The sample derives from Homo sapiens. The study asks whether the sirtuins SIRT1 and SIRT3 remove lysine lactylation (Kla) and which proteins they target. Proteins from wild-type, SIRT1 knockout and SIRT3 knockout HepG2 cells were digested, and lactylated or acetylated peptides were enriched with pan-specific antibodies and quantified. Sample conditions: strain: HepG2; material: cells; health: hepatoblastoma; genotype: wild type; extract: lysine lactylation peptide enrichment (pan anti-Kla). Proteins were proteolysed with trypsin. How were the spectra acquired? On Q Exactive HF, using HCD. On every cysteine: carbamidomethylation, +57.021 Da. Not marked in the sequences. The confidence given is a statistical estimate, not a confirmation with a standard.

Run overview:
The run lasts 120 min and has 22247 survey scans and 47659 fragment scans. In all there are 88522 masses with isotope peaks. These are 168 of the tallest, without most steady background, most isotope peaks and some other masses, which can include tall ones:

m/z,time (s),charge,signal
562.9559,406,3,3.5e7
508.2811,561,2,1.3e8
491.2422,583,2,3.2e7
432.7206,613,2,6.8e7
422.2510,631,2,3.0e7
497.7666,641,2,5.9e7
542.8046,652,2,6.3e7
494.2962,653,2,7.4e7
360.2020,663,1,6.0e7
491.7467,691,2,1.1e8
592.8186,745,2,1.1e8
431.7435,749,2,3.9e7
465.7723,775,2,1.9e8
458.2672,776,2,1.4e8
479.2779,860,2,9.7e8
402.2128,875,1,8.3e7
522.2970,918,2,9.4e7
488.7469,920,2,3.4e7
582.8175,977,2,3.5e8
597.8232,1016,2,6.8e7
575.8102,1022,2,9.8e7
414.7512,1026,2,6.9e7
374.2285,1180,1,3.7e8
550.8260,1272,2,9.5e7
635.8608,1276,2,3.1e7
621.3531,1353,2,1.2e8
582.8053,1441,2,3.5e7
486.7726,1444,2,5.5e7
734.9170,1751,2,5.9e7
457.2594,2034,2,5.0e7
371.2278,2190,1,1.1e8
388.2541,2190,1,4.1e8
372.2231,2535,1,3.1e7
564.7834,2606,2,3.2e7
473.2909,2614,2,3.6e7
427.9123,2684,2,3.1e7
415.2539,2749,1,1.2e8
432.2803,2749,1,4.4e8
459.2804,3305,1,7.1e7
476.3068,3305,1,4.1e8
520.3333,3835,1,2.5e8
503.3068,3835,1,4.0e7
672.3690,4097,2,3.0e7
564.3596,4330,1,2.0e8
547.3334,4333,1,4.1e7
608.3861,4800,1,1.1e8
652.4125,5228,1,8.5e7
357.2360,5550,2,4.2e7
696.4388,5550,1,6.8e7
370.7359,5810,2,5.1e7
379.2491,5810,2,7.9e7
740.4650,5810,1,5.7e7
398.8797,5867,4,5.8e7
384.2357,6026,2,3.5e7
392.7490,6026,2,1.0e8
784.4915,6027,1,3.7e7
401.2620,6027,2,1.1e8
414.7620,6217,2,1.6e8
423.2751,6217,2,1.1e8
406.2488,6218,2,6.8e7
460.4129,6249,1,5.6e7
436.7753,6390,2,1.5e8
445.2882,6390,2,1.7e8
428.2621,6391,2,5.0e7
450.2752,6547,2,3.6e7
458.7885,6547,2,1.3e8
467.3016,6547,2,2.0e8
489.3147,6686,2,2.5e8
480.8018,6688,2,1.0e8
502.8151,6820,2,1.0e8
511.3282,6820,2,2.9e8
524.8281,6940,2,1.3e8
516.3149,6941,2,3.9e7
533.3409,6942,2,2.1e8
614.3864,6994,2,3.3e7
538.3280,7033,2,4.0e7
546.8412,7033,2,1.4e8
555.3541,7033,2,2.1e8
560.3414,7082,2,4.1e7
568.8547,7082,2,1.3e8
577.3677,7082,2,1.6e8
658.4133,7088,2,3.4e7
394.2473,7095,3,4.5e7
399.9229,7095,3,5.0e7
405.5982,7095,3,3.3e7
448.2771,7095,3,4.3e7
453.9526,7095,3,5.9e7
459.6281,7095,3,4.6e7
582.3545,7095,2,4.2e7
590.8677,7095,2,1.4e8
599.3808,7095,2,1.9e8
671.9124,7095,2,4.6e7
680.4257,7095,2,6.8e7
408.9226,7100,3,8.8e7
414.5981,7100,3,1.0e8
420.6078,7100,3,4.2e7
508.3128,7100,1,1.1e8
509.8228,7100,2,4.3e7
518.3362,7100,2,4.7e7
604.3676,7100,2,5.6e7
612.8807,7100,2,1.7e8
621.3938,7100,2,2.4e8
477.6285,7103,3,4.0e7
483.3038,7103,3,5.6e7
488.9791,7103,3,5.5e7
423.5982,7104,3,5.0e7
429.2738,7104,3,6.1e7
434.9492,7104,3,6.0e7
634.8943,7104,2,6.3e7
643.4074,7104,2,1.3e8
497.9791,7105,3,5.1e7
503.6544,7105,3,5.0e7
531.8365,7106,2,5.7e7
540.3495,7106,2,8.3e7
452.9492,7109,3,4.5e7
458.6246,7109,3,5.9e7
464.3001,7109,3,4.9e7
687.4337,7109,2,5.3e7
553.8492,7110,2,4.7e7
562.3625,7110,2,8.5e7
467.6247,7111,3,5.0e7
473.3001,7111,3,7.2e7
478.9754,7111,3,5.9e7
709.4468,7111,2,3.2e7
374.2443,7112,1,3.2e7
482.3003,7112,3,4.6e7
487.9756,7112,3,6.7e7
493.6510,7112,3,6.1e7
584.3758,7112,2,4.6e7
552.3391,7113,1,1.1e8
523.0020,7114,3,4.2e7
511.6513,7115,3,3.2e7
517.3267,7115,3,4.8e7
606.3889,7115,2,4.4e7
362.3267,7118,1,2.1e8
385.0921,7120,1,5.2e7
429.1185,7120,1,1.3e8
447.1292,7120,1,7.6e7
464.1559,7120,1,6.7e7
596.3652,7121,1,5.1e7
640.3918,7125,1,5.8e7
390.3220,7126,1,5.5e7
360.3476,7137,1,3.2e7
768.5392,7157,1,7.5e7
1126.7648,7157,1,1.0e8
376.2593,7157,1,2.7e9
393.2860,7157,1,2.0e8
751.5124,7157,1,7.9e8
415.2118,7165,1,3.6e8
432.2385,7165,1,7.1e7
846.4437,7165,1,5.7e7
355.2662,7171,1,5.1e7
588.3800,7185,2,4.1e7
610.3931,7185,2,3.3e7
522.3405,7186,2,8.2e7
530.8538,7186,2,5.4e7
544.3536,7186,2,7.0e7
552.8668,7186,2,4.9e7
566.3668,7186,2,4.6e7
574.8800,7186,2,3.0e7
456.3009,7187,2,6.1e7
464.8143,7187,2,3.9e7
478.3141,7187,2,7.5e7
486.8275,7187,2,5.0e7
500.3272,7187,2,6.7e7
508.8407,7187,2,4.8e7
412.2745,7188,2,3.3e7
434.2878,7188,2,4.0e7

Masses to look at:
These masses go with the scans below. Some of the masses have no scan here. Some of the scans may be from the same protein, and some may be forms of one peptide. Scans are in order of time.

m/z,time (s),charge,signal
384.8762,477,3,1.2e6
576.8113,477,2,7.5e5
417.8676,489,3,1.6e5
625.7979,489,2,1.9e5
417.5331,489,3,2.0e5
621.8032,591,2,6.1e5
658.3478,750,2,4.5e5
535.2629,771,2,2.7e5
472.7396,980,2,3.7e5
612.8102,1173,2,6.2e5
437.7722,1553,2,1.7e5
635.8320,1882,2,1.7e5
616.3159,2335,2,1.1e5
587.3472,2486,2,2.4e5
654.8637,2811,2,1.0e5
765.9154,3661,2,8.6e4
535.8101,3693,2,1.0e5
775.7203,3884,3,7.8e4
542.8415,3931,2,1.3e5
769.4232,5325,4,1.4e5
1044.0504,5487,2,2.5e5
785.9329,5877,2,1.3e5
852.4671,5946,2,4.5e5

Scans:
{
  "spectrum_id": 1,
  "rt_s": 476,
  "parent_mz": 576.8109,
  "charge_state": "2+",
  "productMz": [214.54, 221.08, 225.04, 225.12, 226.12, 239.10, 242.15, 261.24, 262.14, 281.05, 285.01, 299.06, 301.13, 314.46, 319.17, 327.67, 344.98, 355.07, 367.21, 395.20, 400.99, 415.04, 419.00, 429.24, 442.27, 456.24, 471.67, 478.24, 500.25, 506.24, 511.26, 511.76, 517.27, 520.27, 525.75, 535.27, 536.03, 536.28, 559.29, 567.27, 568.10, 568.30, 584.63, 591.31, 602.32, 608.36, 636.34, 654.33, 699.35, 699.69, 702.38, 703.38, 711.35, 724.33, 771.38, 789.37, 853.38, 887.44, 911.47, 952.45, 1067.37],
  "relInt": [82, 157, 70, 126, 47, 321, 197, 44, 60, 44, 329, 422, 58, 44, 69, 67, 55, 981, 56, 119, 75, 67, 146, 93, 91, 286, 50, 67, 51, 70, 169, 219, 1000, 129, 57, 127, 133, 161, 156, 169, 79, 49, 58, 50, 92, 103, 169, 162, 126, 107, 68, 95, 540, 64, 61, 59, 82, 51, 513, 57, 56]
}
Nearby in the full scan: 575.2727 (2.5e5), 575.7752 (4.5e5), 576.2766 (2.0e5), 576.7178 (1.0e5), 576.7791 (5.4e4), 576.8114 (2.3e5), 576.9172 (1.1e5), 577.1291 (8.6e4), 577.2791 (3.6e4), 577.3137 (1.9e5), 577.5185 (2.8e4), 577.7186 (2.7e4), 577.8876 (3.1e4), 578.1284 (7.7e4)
Labelled peaks:
- y3, 319.17
- y5, 517.27
- y6, 654.33
- y6++, 327.67
- y7, 711.35
- y8, 911.47
- y8++, 456.24
- y9++, 520.27
- b2, 242.15
- b3, 442.27
- b5, 636.34
- b6++, 367.21
- y5-NH3, 500.25
- y9-H2O++, 511.26
- y9-NH3++, 511.76
- b2-NH3, 225.12
- a5, 608.36
- precursor-NH3++, 568.30
- internal K(+72.02)GH, 395.20
What it could be:
* LQK(+72.02)GHPTGSR: 0.90

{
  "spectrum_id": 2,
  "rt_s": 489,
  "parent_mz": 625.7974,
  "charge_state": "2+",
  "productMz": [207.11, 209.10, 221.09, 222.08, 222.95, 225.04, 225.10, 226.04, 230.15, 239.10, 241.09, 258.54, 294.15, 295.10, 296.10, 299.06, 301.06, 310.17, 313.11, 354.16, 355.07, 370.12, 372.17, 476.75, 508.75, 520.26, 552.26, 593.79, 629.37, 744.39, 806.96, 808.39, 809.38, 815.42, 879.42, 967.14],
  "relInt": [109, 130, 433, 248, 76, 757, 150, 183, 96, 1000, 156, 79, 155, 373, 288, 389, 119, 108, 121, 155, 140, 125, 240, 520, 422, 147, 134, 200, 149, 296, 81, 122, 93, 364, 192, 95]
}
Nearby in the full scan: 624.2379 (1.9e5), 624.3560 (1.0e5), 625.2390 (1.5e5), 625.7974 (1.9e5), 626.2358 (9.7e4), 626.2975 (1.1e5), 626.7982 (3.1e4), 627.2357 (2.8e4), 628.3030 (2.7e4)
Labelled peaks:
- y2, 294.15
- y6, 808.39
- y7, 879.42
- y8++, 508.75
- y9++, 552.26
- b3, 372.17
- y2-CH4SO, 230.15
- y5-CH4SO, 629.37
- y6-CH4SO, 744.39
- y7-CH4SO, 815.42
- y8-CH4SO++, 476.75
- y9-CH4SO++, 520.26
- b3-H2O, 354.16
- a2, 207.11
- precursor-CH4SO++, 593.79
What it could be:
* FSHADAQK(+72.02)M(+15.99)K: 0.85

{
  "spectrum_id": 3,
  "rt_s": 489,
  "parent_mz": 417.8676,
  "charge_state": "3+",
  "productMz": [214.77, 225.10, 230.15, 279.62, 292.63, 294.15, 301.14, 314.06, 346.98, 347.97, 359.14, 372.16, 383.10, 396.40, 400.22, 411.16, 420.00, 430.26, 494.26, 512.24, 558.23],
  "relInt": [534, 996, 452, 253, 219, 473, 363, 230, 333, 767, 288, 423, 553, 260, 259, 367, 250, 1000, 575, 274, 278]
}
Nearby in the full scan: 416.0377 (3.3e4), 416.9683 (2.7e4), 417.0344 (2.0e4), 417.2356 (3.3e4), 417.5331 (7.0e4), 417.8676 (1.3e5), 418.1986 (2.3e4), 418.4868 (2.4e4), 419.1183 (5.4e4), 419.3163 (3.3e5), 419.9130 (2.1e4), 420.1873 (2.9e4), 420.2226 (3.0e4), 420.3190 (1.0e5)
Labelled peaks:
- y2, 294.15
- y3, 494.26
- b3, 372.16
- b5, 558.23
- b5++, 279.62
- y2-CH4SO, 230.15
- y3-CH4SO, 430.26
- internal AQK(+72.02), 400.22
- internal SHAD, 411.16
What it could be:
* FSHADAQK(+72.02)M(+15.99)K via the M+1 peak: 0.40

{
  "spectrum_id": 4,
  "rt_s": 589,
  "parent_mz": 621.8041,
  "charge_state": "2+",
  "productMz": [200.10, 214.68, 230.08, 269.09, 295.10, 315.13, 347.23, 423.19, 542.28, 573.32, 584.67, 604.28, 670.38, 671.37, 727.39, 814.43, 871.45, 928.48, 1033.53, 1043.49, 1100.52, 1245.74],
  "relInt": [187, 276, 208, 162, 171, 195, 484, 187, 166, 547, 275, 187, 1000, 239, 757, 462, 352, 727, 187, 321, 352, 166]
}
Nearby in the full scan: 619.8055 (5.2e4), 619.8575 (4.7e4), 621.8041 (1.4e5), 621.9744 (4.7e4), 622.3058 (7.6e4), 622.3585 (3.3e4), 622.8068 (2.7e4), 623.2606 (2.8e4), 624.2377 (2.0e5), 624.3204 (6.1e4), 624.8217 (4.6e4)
Labelled peaks:
- y2, 347.23
- y4, 573.32
- y5, 670.38
- y6, 727.39
- y7, 814.43
- y8, 871.45
- y9, 928.48
- y10, 1043.49
- y11, 1100.52
- b3, 200.10
- b4, 315.13
- internal GDG, 230.08
What it could be:
* AAGDGGSGPPEK(+72.02)K: 0.80
* AAGDGGSGPPEKK(+72.02): 0.10
The site of the modification is ambiguous.

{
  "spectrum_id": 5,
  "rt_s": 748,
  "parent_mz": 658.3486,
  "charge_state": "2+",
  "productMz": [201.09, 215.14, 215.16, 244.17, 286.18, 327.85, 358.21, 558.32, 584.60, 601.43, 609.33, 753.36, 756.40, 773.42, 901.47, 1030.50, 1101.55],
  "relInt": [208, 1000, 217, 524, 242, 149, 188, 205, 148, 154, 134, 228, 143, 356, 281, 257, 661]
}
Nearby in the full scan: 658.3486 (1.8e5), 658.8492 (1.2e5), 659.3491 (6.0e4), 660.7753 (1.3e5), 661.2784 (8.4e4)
Labelled peaks:
- y2, 244.17
- y3, 358.21
- y4, 558.32
- y6, 773.42
- y7, 901.47
- y8, 1030.50
- y9, 1101.55
- b2, 215.14
- b3, 286.18
- y6-NH3, 756.40
- internal AE, 201.09
What it could be:
* TLAEQNTK(+72.02)NPK: 0.90

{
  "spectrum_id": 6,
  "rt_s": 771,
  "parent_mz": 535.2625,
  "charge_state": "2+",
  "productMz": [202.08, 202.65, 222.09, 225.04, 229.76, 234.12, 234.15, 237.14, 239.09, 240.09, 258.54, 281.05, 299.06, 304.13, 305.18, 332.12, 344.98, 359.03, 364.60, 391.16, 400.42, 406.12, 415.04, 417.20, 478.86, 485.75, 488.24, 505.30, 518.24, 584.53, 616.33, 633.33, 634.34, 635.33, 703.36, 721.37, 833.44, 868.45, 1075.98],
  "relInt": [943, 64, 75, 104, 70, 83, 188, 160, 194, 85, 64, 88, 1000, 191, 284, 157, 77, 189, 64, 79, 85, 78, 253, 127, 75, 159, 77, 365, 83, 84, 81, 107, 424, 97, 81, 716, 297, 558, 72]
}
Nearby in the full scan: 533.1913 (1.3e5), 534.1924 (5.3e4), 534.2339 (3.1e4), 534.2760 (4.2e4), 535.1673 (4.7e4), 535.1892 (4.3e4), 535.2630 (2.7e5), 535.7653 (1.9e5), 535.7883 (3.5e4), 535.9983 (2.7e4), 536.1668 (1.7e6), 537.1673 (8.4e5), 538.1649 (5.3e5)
Labelled peaks:
- y2, 234.15
- y3, 305.18
- y4, 505.30
- y5, 634.34
- y6, 721.37
- y7, 868.45
- b2, 202.08
- y5-H2O, 616.33
- y6-H2O, 703.36
- b3-NH3, 332.12
- internal SEK(+72.02)A, 488.24
What it could be:
* SNFSEK(+72.02)ASK: 0.75

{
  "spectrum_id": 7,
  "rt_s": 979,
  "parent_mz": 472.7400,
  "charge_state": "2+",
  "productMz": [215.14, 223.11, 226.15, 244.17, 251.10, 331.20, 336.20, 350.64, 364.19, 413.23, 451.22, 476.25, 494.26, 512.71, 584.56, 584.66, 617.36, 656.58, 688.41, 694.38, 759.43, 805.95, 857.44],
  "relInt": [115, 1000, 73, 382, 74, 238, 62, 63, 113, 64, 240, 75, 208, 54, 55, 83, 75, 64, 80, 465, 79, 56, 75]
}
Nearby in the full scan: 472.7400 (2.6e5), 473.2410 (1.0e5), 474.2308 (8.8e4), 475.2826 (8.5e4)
Labelled peaks:
- y2, 244.17
- y3, 331.20
- y4, 494.26
- y5, 694.38
- y6, 857.44
- b2, 251.10
- b3, 451.22
- y2-H2O, 226.15
- y4-H2O, 476.25
- a2, 223.11
- internal YK(+72.02), 364.19
What it could be:
* SYK(+72.02)YSPK: 0.90

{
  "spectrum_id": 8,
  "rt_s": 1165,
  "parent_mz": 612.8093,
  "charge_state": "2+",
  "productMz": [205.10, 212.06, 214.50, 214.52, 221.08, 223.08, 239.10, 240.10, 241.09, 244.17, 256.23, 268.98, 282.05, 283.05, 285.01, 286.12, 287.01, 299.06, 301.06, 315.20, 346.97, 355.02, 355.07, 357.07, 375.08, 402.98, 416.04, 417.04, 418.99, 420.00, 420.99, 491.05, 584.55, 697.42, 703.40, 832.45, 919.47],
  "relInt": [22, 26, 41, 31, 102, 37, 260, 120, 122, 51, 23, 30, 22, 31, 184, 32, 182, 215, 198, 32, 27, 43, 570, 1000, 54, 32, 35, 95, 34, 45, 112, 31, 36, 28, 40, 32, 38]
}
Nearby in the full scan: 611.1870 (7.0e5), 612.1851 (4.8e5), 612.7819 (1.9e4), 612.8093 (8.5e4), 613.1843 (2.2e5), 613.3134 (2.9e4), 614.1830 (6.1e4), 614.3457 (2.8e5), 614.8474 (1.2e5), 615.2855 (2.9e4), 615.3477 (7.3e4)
Labelled peaks:
- y2, 244.17
- y3, 315.20
- y6, 703.40
- y7, 832.45
- y8, 919.47
- b2, 205.10
What it could be:
* FGTSETSK(+72.02)APK: 0.40

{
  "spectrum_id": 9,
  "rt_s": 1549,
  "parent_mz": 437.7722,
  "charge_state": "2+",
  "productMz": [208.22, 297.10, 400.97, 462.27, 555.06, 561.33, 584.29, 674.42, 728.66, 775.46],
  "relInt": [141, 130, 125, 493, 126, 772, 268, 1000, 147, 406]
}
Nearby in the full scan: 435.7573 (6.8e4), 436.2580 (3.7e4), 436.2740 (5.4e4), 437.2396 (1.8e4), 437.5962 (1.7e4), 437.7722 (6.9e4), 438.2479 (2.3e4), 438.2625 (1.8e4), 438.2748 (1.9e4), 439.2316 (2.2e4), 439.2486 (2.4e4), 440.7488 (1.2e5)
Labelled peaks:
- y3, 462.27
- y4, 561.33
- y5, 674.42
- y6, 775.46
What it could be:
* VTLVK(+72.02)SR: 0.90

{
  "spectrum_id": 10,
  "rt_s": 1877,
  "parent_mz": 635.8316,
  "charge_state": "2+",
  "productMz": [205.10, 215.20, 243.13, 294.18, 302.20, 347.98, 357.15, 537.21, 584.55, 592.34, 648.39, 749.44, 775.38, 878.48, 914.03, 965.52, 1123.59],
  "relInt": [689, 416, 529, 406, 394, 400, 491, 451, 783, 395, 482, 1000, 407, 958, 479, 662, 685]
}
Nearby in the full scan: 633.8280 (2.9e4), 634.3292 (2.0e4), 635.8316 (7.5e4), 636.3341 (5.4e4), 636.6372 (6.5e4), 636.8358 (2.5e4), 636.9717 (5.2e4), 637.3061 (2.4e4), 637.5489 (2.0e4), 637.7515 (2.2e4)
Labelled peaks:
- y5, 648.39
- y6, 749.44
- y7, 878.48
- y8, 965.52
- y10, 1123.59
- b2, 205.10
What it could be:
* FGTSETSK(+72.02)TLK: 0.85

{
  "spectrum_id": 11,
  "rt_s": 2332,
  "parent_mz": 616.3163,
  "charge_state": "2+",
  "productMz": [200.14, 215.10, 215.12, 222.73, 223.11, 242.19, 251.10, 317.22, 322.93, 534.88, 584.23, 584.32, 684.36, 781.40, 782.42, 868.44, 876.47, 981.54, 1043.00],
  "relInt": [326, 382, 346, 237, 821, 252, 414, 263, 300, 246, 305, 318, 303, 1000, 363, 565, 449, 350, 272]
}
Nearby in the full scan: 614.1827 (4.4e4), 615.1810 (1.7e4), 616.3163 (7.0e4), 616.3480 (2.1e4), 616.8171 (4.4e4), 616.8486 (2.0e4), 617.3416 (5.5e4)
Labelled peaks:
- y5, 684.36
- y6, 781.40
- y7, 868.44
- b2, 251.10
- a2, 223.11
What it could be:
* YSLSPSK(+72.02)SYK: 0.35
* YSLSPSKSYK(+72.02): 0.05
The site of the modification is ambiguous.

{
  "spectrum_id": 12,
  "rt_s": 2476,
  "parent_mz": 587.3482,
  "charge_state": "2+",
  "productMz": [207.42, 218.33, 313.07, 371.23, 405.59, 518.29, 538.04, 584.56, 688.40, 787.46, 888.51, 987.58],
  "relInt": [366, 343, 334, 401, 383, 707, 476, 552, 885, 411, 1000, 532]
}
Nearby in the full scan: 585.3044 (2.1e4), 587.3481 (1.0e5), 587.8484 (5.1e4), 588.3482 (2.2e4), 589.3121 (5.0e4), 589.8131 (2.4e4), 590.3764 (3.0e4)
Labelled peaks:
- y4, 518.29
- y6, 688.40
- y7, 787.46
- y8, 888.51
- y9, 987.58
- internal AVK(+72.02), 371.23
What it could be:
* SVVTVAVK(+72.02)GNK: 0.65
* SVVTVAVKGNK(+72.02): 0.10
The site of the modification is ambiguous.

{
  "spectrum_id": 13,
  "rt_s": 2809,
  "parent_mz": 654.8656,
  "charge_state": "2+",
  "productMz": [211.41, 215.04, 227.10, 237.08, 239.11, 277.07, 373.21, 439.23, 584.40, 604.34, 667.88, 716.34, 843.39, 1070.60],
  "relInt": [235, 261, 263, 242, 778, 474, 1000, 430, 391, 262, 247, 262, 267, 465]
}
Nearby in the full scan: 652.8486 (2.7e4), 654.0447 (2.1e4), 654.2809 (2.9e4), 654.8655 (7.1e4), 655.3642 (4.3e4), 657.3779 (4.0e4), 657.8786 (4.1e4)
Labelled peaks:
- y3, 373.21
- y9, 1070.60
- y10++, 604.34
- b2, 239.11
- b3, 439.23
- internal PE, 227.10
What it could be:
* THK(+72.02)VDLGLPEK: 0.40

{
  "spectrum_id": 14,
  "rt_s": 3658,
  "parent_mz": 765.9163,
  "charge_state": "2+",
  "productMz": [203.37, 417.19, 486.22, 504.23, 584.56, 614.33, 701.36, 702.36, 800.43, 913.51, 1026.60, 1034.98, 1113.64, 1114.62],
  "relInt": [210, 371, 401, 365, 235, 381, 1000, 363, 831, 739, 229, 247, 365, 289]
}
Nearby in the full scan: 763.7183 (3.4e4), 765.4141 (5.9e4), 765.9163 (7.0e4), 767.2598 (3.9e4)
Labelled peaks:
- y6, 614.33
- y7, 701.36
- y8, 800.43
- y9, 913.51
- y10, 1026.60
- y11, 1113.64
- b3, 417.19
- b4, 504.23
- b10, 1114.62
- b4-H2O, 486.22
What it could be:
* TDK(+72.02)SILVSPTGPSR via the M+1 peak: 0.90

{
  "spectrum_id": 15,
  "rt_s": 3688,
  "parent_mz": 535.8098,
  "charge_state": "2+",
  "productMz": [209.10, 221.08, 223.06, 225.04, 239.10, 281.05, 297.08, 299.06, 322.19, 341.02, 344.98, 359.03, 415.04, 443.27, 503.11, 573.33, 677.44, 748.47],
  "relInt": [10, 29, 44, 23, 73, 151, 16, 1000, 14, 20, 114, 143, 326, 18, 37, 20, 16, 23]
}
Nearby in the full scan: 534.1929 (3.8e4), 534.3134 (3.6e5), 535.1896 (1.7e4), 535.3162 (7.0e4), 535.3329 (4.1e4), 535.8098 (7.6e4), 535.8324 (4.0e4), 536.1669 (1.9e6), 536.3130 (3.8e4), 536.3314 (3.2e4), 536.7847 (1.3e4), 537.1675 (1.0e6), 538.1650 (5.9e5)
Labelled peaks:
- y4, 573.33
What it could be:
* VDLGLPEK(+72.02)K: 0.25
* VDLGLPEKK(+72.02): 0.15
The site of the modification is ambiguous.

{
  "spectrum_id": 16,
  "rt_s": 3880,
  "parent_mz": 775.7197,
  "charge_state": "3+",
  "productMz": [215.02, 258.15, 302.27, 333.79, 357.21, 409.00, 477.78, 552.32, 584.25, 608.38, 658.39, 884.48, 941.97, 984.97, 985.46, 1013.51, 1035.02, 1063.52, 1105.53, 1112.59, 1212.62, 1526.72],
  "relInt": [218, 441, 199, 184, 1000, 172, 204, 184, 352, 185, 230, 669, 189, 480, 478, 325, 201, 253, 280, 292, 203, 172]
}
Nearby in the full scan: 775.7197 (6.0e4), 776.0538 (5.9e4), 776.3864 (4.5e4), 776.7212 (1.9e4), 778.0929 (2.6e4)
Labelled peaks:
- y8, 884.48
- y9, 1013.51
- y10, 1112.59
- y17++, 984.97
- b2, 258.15
- b3, 357.21
- b6, 658.39
What it could be:
* K(+72.02)GVSTLCEEHVEPETTLPAR: 0.40

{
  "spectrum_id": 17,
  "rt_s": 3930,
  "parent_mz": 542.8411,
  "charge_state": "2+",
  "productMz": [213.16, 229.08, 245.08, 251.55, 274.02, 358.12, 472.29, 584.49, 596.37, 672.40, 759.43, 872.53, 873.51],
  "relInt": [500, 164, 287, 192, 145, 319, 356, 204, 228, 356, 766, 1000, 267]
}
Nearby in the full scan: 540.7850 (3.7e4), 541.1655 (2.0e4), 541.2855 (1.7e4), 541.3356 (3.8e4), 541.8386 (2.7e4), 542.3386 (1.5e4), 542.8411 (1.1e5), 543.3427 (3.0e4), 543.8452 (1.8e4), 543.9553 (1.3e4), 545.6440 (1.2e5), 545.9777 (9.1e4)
Labelled peaks:
- y3, 472.29
- y5, 672.40
- y6, 759.43
- y7, 872.53
- b2, 213.16
What it could be:
* LVLSSLPK(+72.02)R: 0.90

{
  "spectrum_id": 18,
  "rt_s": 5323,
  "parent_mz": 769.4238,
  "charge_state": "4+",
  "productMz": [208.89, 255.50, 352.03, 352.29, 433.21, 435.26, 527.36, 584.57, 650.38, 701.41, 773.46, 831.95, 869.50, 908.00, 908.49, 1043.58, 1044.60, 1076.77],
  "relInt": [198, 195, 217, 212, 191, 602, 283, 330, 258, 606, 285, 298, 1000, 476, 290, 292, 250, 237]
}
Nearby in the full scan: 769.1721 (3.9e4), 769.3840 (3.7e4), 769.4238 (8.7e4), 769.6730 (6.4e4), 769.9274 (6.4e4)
Labelled peaks:
- y5, 527.36
- y7, 701.41
- y9, 869.50
- y9++, 435.26
- y11, 1043.58
- b4, 433.21
- b16-H2O++, 908.00
- b16-NH3++, 908.49
What it could be:
* VAFDPEQK(+72.02)PLHGVLKTPTSSPASSPLVAK via the M+1 peak: 0.25
* VAFDPEQKPLHGVLK(+72.02)TPTSSPASSPLVAK via the M+1 peak: 0.15
The site of the modification is ambiguous.

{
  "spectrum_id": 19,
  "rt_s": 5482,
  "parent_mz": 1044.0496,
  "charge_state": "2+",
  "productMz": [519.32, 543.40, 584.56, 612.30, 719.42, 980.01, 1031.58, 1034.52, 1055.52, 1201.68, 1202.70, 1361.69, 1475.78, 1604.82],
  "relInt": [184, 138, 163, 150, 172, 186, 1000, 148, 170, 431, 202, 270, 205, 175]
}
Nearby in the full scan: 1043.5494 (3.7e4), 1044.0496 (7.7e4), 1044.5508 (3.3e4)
Labelled peaks:
- y5, 519.32
- y6, 719.42
- y9, 1031.58
- y11, 1201.68
- y12, 1361.69
- b7, 612.30
- b11, 1055.52
- precursor-H2O++, 1034.52
What it could be:
* AGPGSLELCGLPSQK(+72.02)TASLK via the M+1 peak: 0.40

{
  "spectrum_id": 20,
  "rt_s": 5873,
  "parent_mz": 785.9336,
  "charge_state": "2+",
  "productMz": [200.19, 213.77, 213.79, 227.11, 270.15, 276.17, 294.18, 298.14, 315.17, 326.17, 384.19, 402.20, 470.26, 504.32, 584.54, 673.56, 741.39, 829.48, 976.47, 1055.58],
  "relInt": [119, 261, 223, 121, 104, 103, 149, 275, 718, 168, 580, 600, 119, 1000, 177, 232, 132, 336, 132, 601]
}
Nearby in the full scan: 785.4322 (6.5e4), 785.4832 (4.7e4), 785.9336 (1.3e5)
Labelled peaks:
- y2, 294.18
- y4, 504.32
- y7, 829.48
- y9, 1055.58
- b2, 315.17
- b3, 402.20
- b6, 741.39
- b2-NH3, 298.14
- b3-H2O, 384.19
- internal PID, 326.17
What it could be:
* K(+72.02)NSIPEPIDPLFK via the M+1 peak: 0.90

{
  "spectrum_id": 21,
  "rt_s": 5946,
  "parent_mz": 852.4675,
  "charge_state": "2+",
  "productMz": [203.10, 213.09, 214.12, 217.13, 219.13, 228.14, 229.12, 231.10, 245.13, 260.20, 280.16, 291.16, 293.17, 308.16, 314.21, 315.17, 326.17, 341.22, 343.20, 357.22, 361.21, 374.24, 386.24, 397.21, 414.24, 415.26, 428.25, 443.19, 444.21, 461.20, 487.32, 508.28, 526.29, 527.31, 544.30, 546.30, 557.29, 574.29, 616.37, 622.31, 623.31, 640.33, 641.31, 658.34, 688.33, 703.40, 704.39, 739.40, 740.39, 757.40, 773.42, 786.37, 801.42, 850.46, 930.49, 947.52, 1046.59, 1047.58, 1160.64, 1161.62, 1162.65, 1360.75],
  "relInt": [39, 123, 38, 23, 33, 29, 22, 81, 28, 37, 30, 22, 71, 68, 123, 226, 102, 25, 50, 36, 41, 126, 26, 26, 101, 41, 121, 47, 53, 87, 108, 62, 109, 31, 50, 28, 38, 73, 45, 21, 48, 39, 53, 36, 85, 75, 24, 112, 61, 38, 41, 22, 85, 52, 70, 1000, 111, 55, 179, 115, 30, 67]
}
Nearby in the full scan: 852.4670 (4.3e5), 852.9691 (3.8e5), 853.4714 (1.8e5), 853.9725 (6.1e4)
Labelled peaks:
- y2, 260.20
- y3, 374.24
- y4, 487.32
- y5, 616.37
- y6, 703.40
- y7, 850.46
- y8, 947.52
- y9, 1046.59
- y10, 1160.64
- y11, 1360.75
- b2, 231.10
- b4, 544.30
- b5, 658.34
- b6, 757.40
- y3-NH3, 357.22
- y8-NH3, 930.49
- b2-H2O, 213.09
- b3-H2O, 326.17
- b4-H2O, 526.29
- b5-H2O, 640.33
- b5-NH3, 641.31
- b6-H2O, 739.40
- b6-NH3, 740.39
- a2, 203.10
- internal NV, 214.12
- internal PF-CO, 217.13
- internal LN, 228.14
- internal PF, 245.13
- internal LK(+72.02), 314.21
- internal K(+72.02)N, 315.17
- internal LNL, 341.22
- internal K(+72.02)NV, 414.24
- internal TLK(+72.02), 415.26
- internal LK(+72.02)N, 428.25
- internal SELN, 444.21
- internal PFSE, 461.20
- internal PFSEL, 574.29
- internal PFSELN, 688.33
What it could be:
* ETLK(+72.02)NVPFSELNLK: 0.90

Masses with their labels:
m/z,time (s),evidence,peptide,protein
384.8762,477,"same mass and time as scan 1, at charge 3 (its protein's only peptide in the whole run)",LQK(+72.02)GHPTGSR,ZC3H4 (rests on one peptide)
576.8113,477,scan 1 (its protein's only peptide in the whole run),LQK(+72.02)GHPTGSR,ZC3H4 (rests on one peptide)
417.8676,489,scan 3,FSHADAQK(+72.02)M(+15.99)K via the M+1 peak (only a guess),"ZNF638, if the peptide is right"
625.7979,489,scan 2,FSHADAQK(+72.02)M(+15.99)K,ZNF638
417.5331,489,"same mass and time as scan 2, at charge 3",FSHADAQK(+72.02)M(+15.99)K,ZNF638
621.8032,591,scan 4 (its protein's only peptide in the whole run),AAGDGGSGPPEK(+72.02)K (site uncertain),RNF40 (rests on one peptide)
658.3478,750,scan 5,TLAEQNTK(+72.02)NPK,ZNF638
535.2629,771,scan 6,SNFSEK(+72.02)ASK (uncertain),"RANBP2, if the peptide is right"
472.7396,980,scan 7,SYK(+72.02)YSPK,RANBP2 (or a close relative)
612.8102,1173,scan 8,FGTSETSK(+72.02)APK (only a guess),"RANBP2, if the peptide is right"
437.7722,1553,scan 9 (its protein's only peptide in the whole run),VTLVK(+72.02)SR,TJP1 (rests on one peptide)
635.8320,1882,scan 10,FGTSETSK(+72.02)TLK,RANBP2
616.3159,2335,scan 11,YSLSPSK(+72.02)SYK (only a guess),"RANBP2 (or a close relative), if the peptide is right"
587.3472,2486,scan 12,SVVTVAVK(+72.02)GNK (uncertain),"ZNF638, if the peptide is right"
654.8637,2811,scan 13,THK(+72.02)VDLGLPEK (only a guess),"KNOP1, if the peptide is right"
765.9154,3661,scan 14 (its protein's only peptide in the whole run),TDK(+72.02)SILVSPTGPSR via the M+1 peak,RRP1B (rests on one peptide)
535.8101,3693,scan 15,VDLGLPEK(+72.02)K (only a guess),"KNOP1, if the peptide is right"
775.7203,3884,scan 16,K(+72.02)GVSTLCEEHVEPETTLPAR (only a guess),"KNOP1, if the peptide is right"
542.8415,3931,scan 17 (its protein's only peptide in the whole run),LVLSSLPK(+72.02)R,ESRRA (rests on one peptide)
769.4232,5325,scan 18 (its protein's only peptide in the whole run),VAFDPEQK(+72.02)PLHGVLKTPTSSPASSPLVAK via the M+1 peak (only a guess),"RRP1B, if the peptide is right (rests on one peptide)"
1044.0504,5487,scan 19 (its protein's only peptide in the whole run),AGPGSLELCGLPSQK(+72.02)TASLK via the M+1 peak (only a guess),"RRP1B, if the peptide is right (rests on one peptide)"
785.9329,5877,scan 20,K(+72.02)NSIPEPIDPLFK via the M+1 peak,RANBP2 (or a close relative)
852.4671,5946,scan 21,ETLK(+72.02)NVPFSELNLK,ZNF638

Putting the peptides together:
- Scans 2, 5 and 21: 3 peptides of Zinc finger protein 638 (ZNF638, Q14966). These scans cover residues 396-405, 1509-1519 and 1567-1580 of its 1978 residues. Scans 3 and 12 may belong here too.
- Scans 7, 10 and 20: 3 peptides of E3 SUMO-protein ligase RanBP2 (RANBP2, P49792). These scans cover residues 619-631, 792-798 and 1523-1533 of its 3224 residues. 2 of the peptides could also come from a close relative. Scans 6, 8 and 11 may belong here too.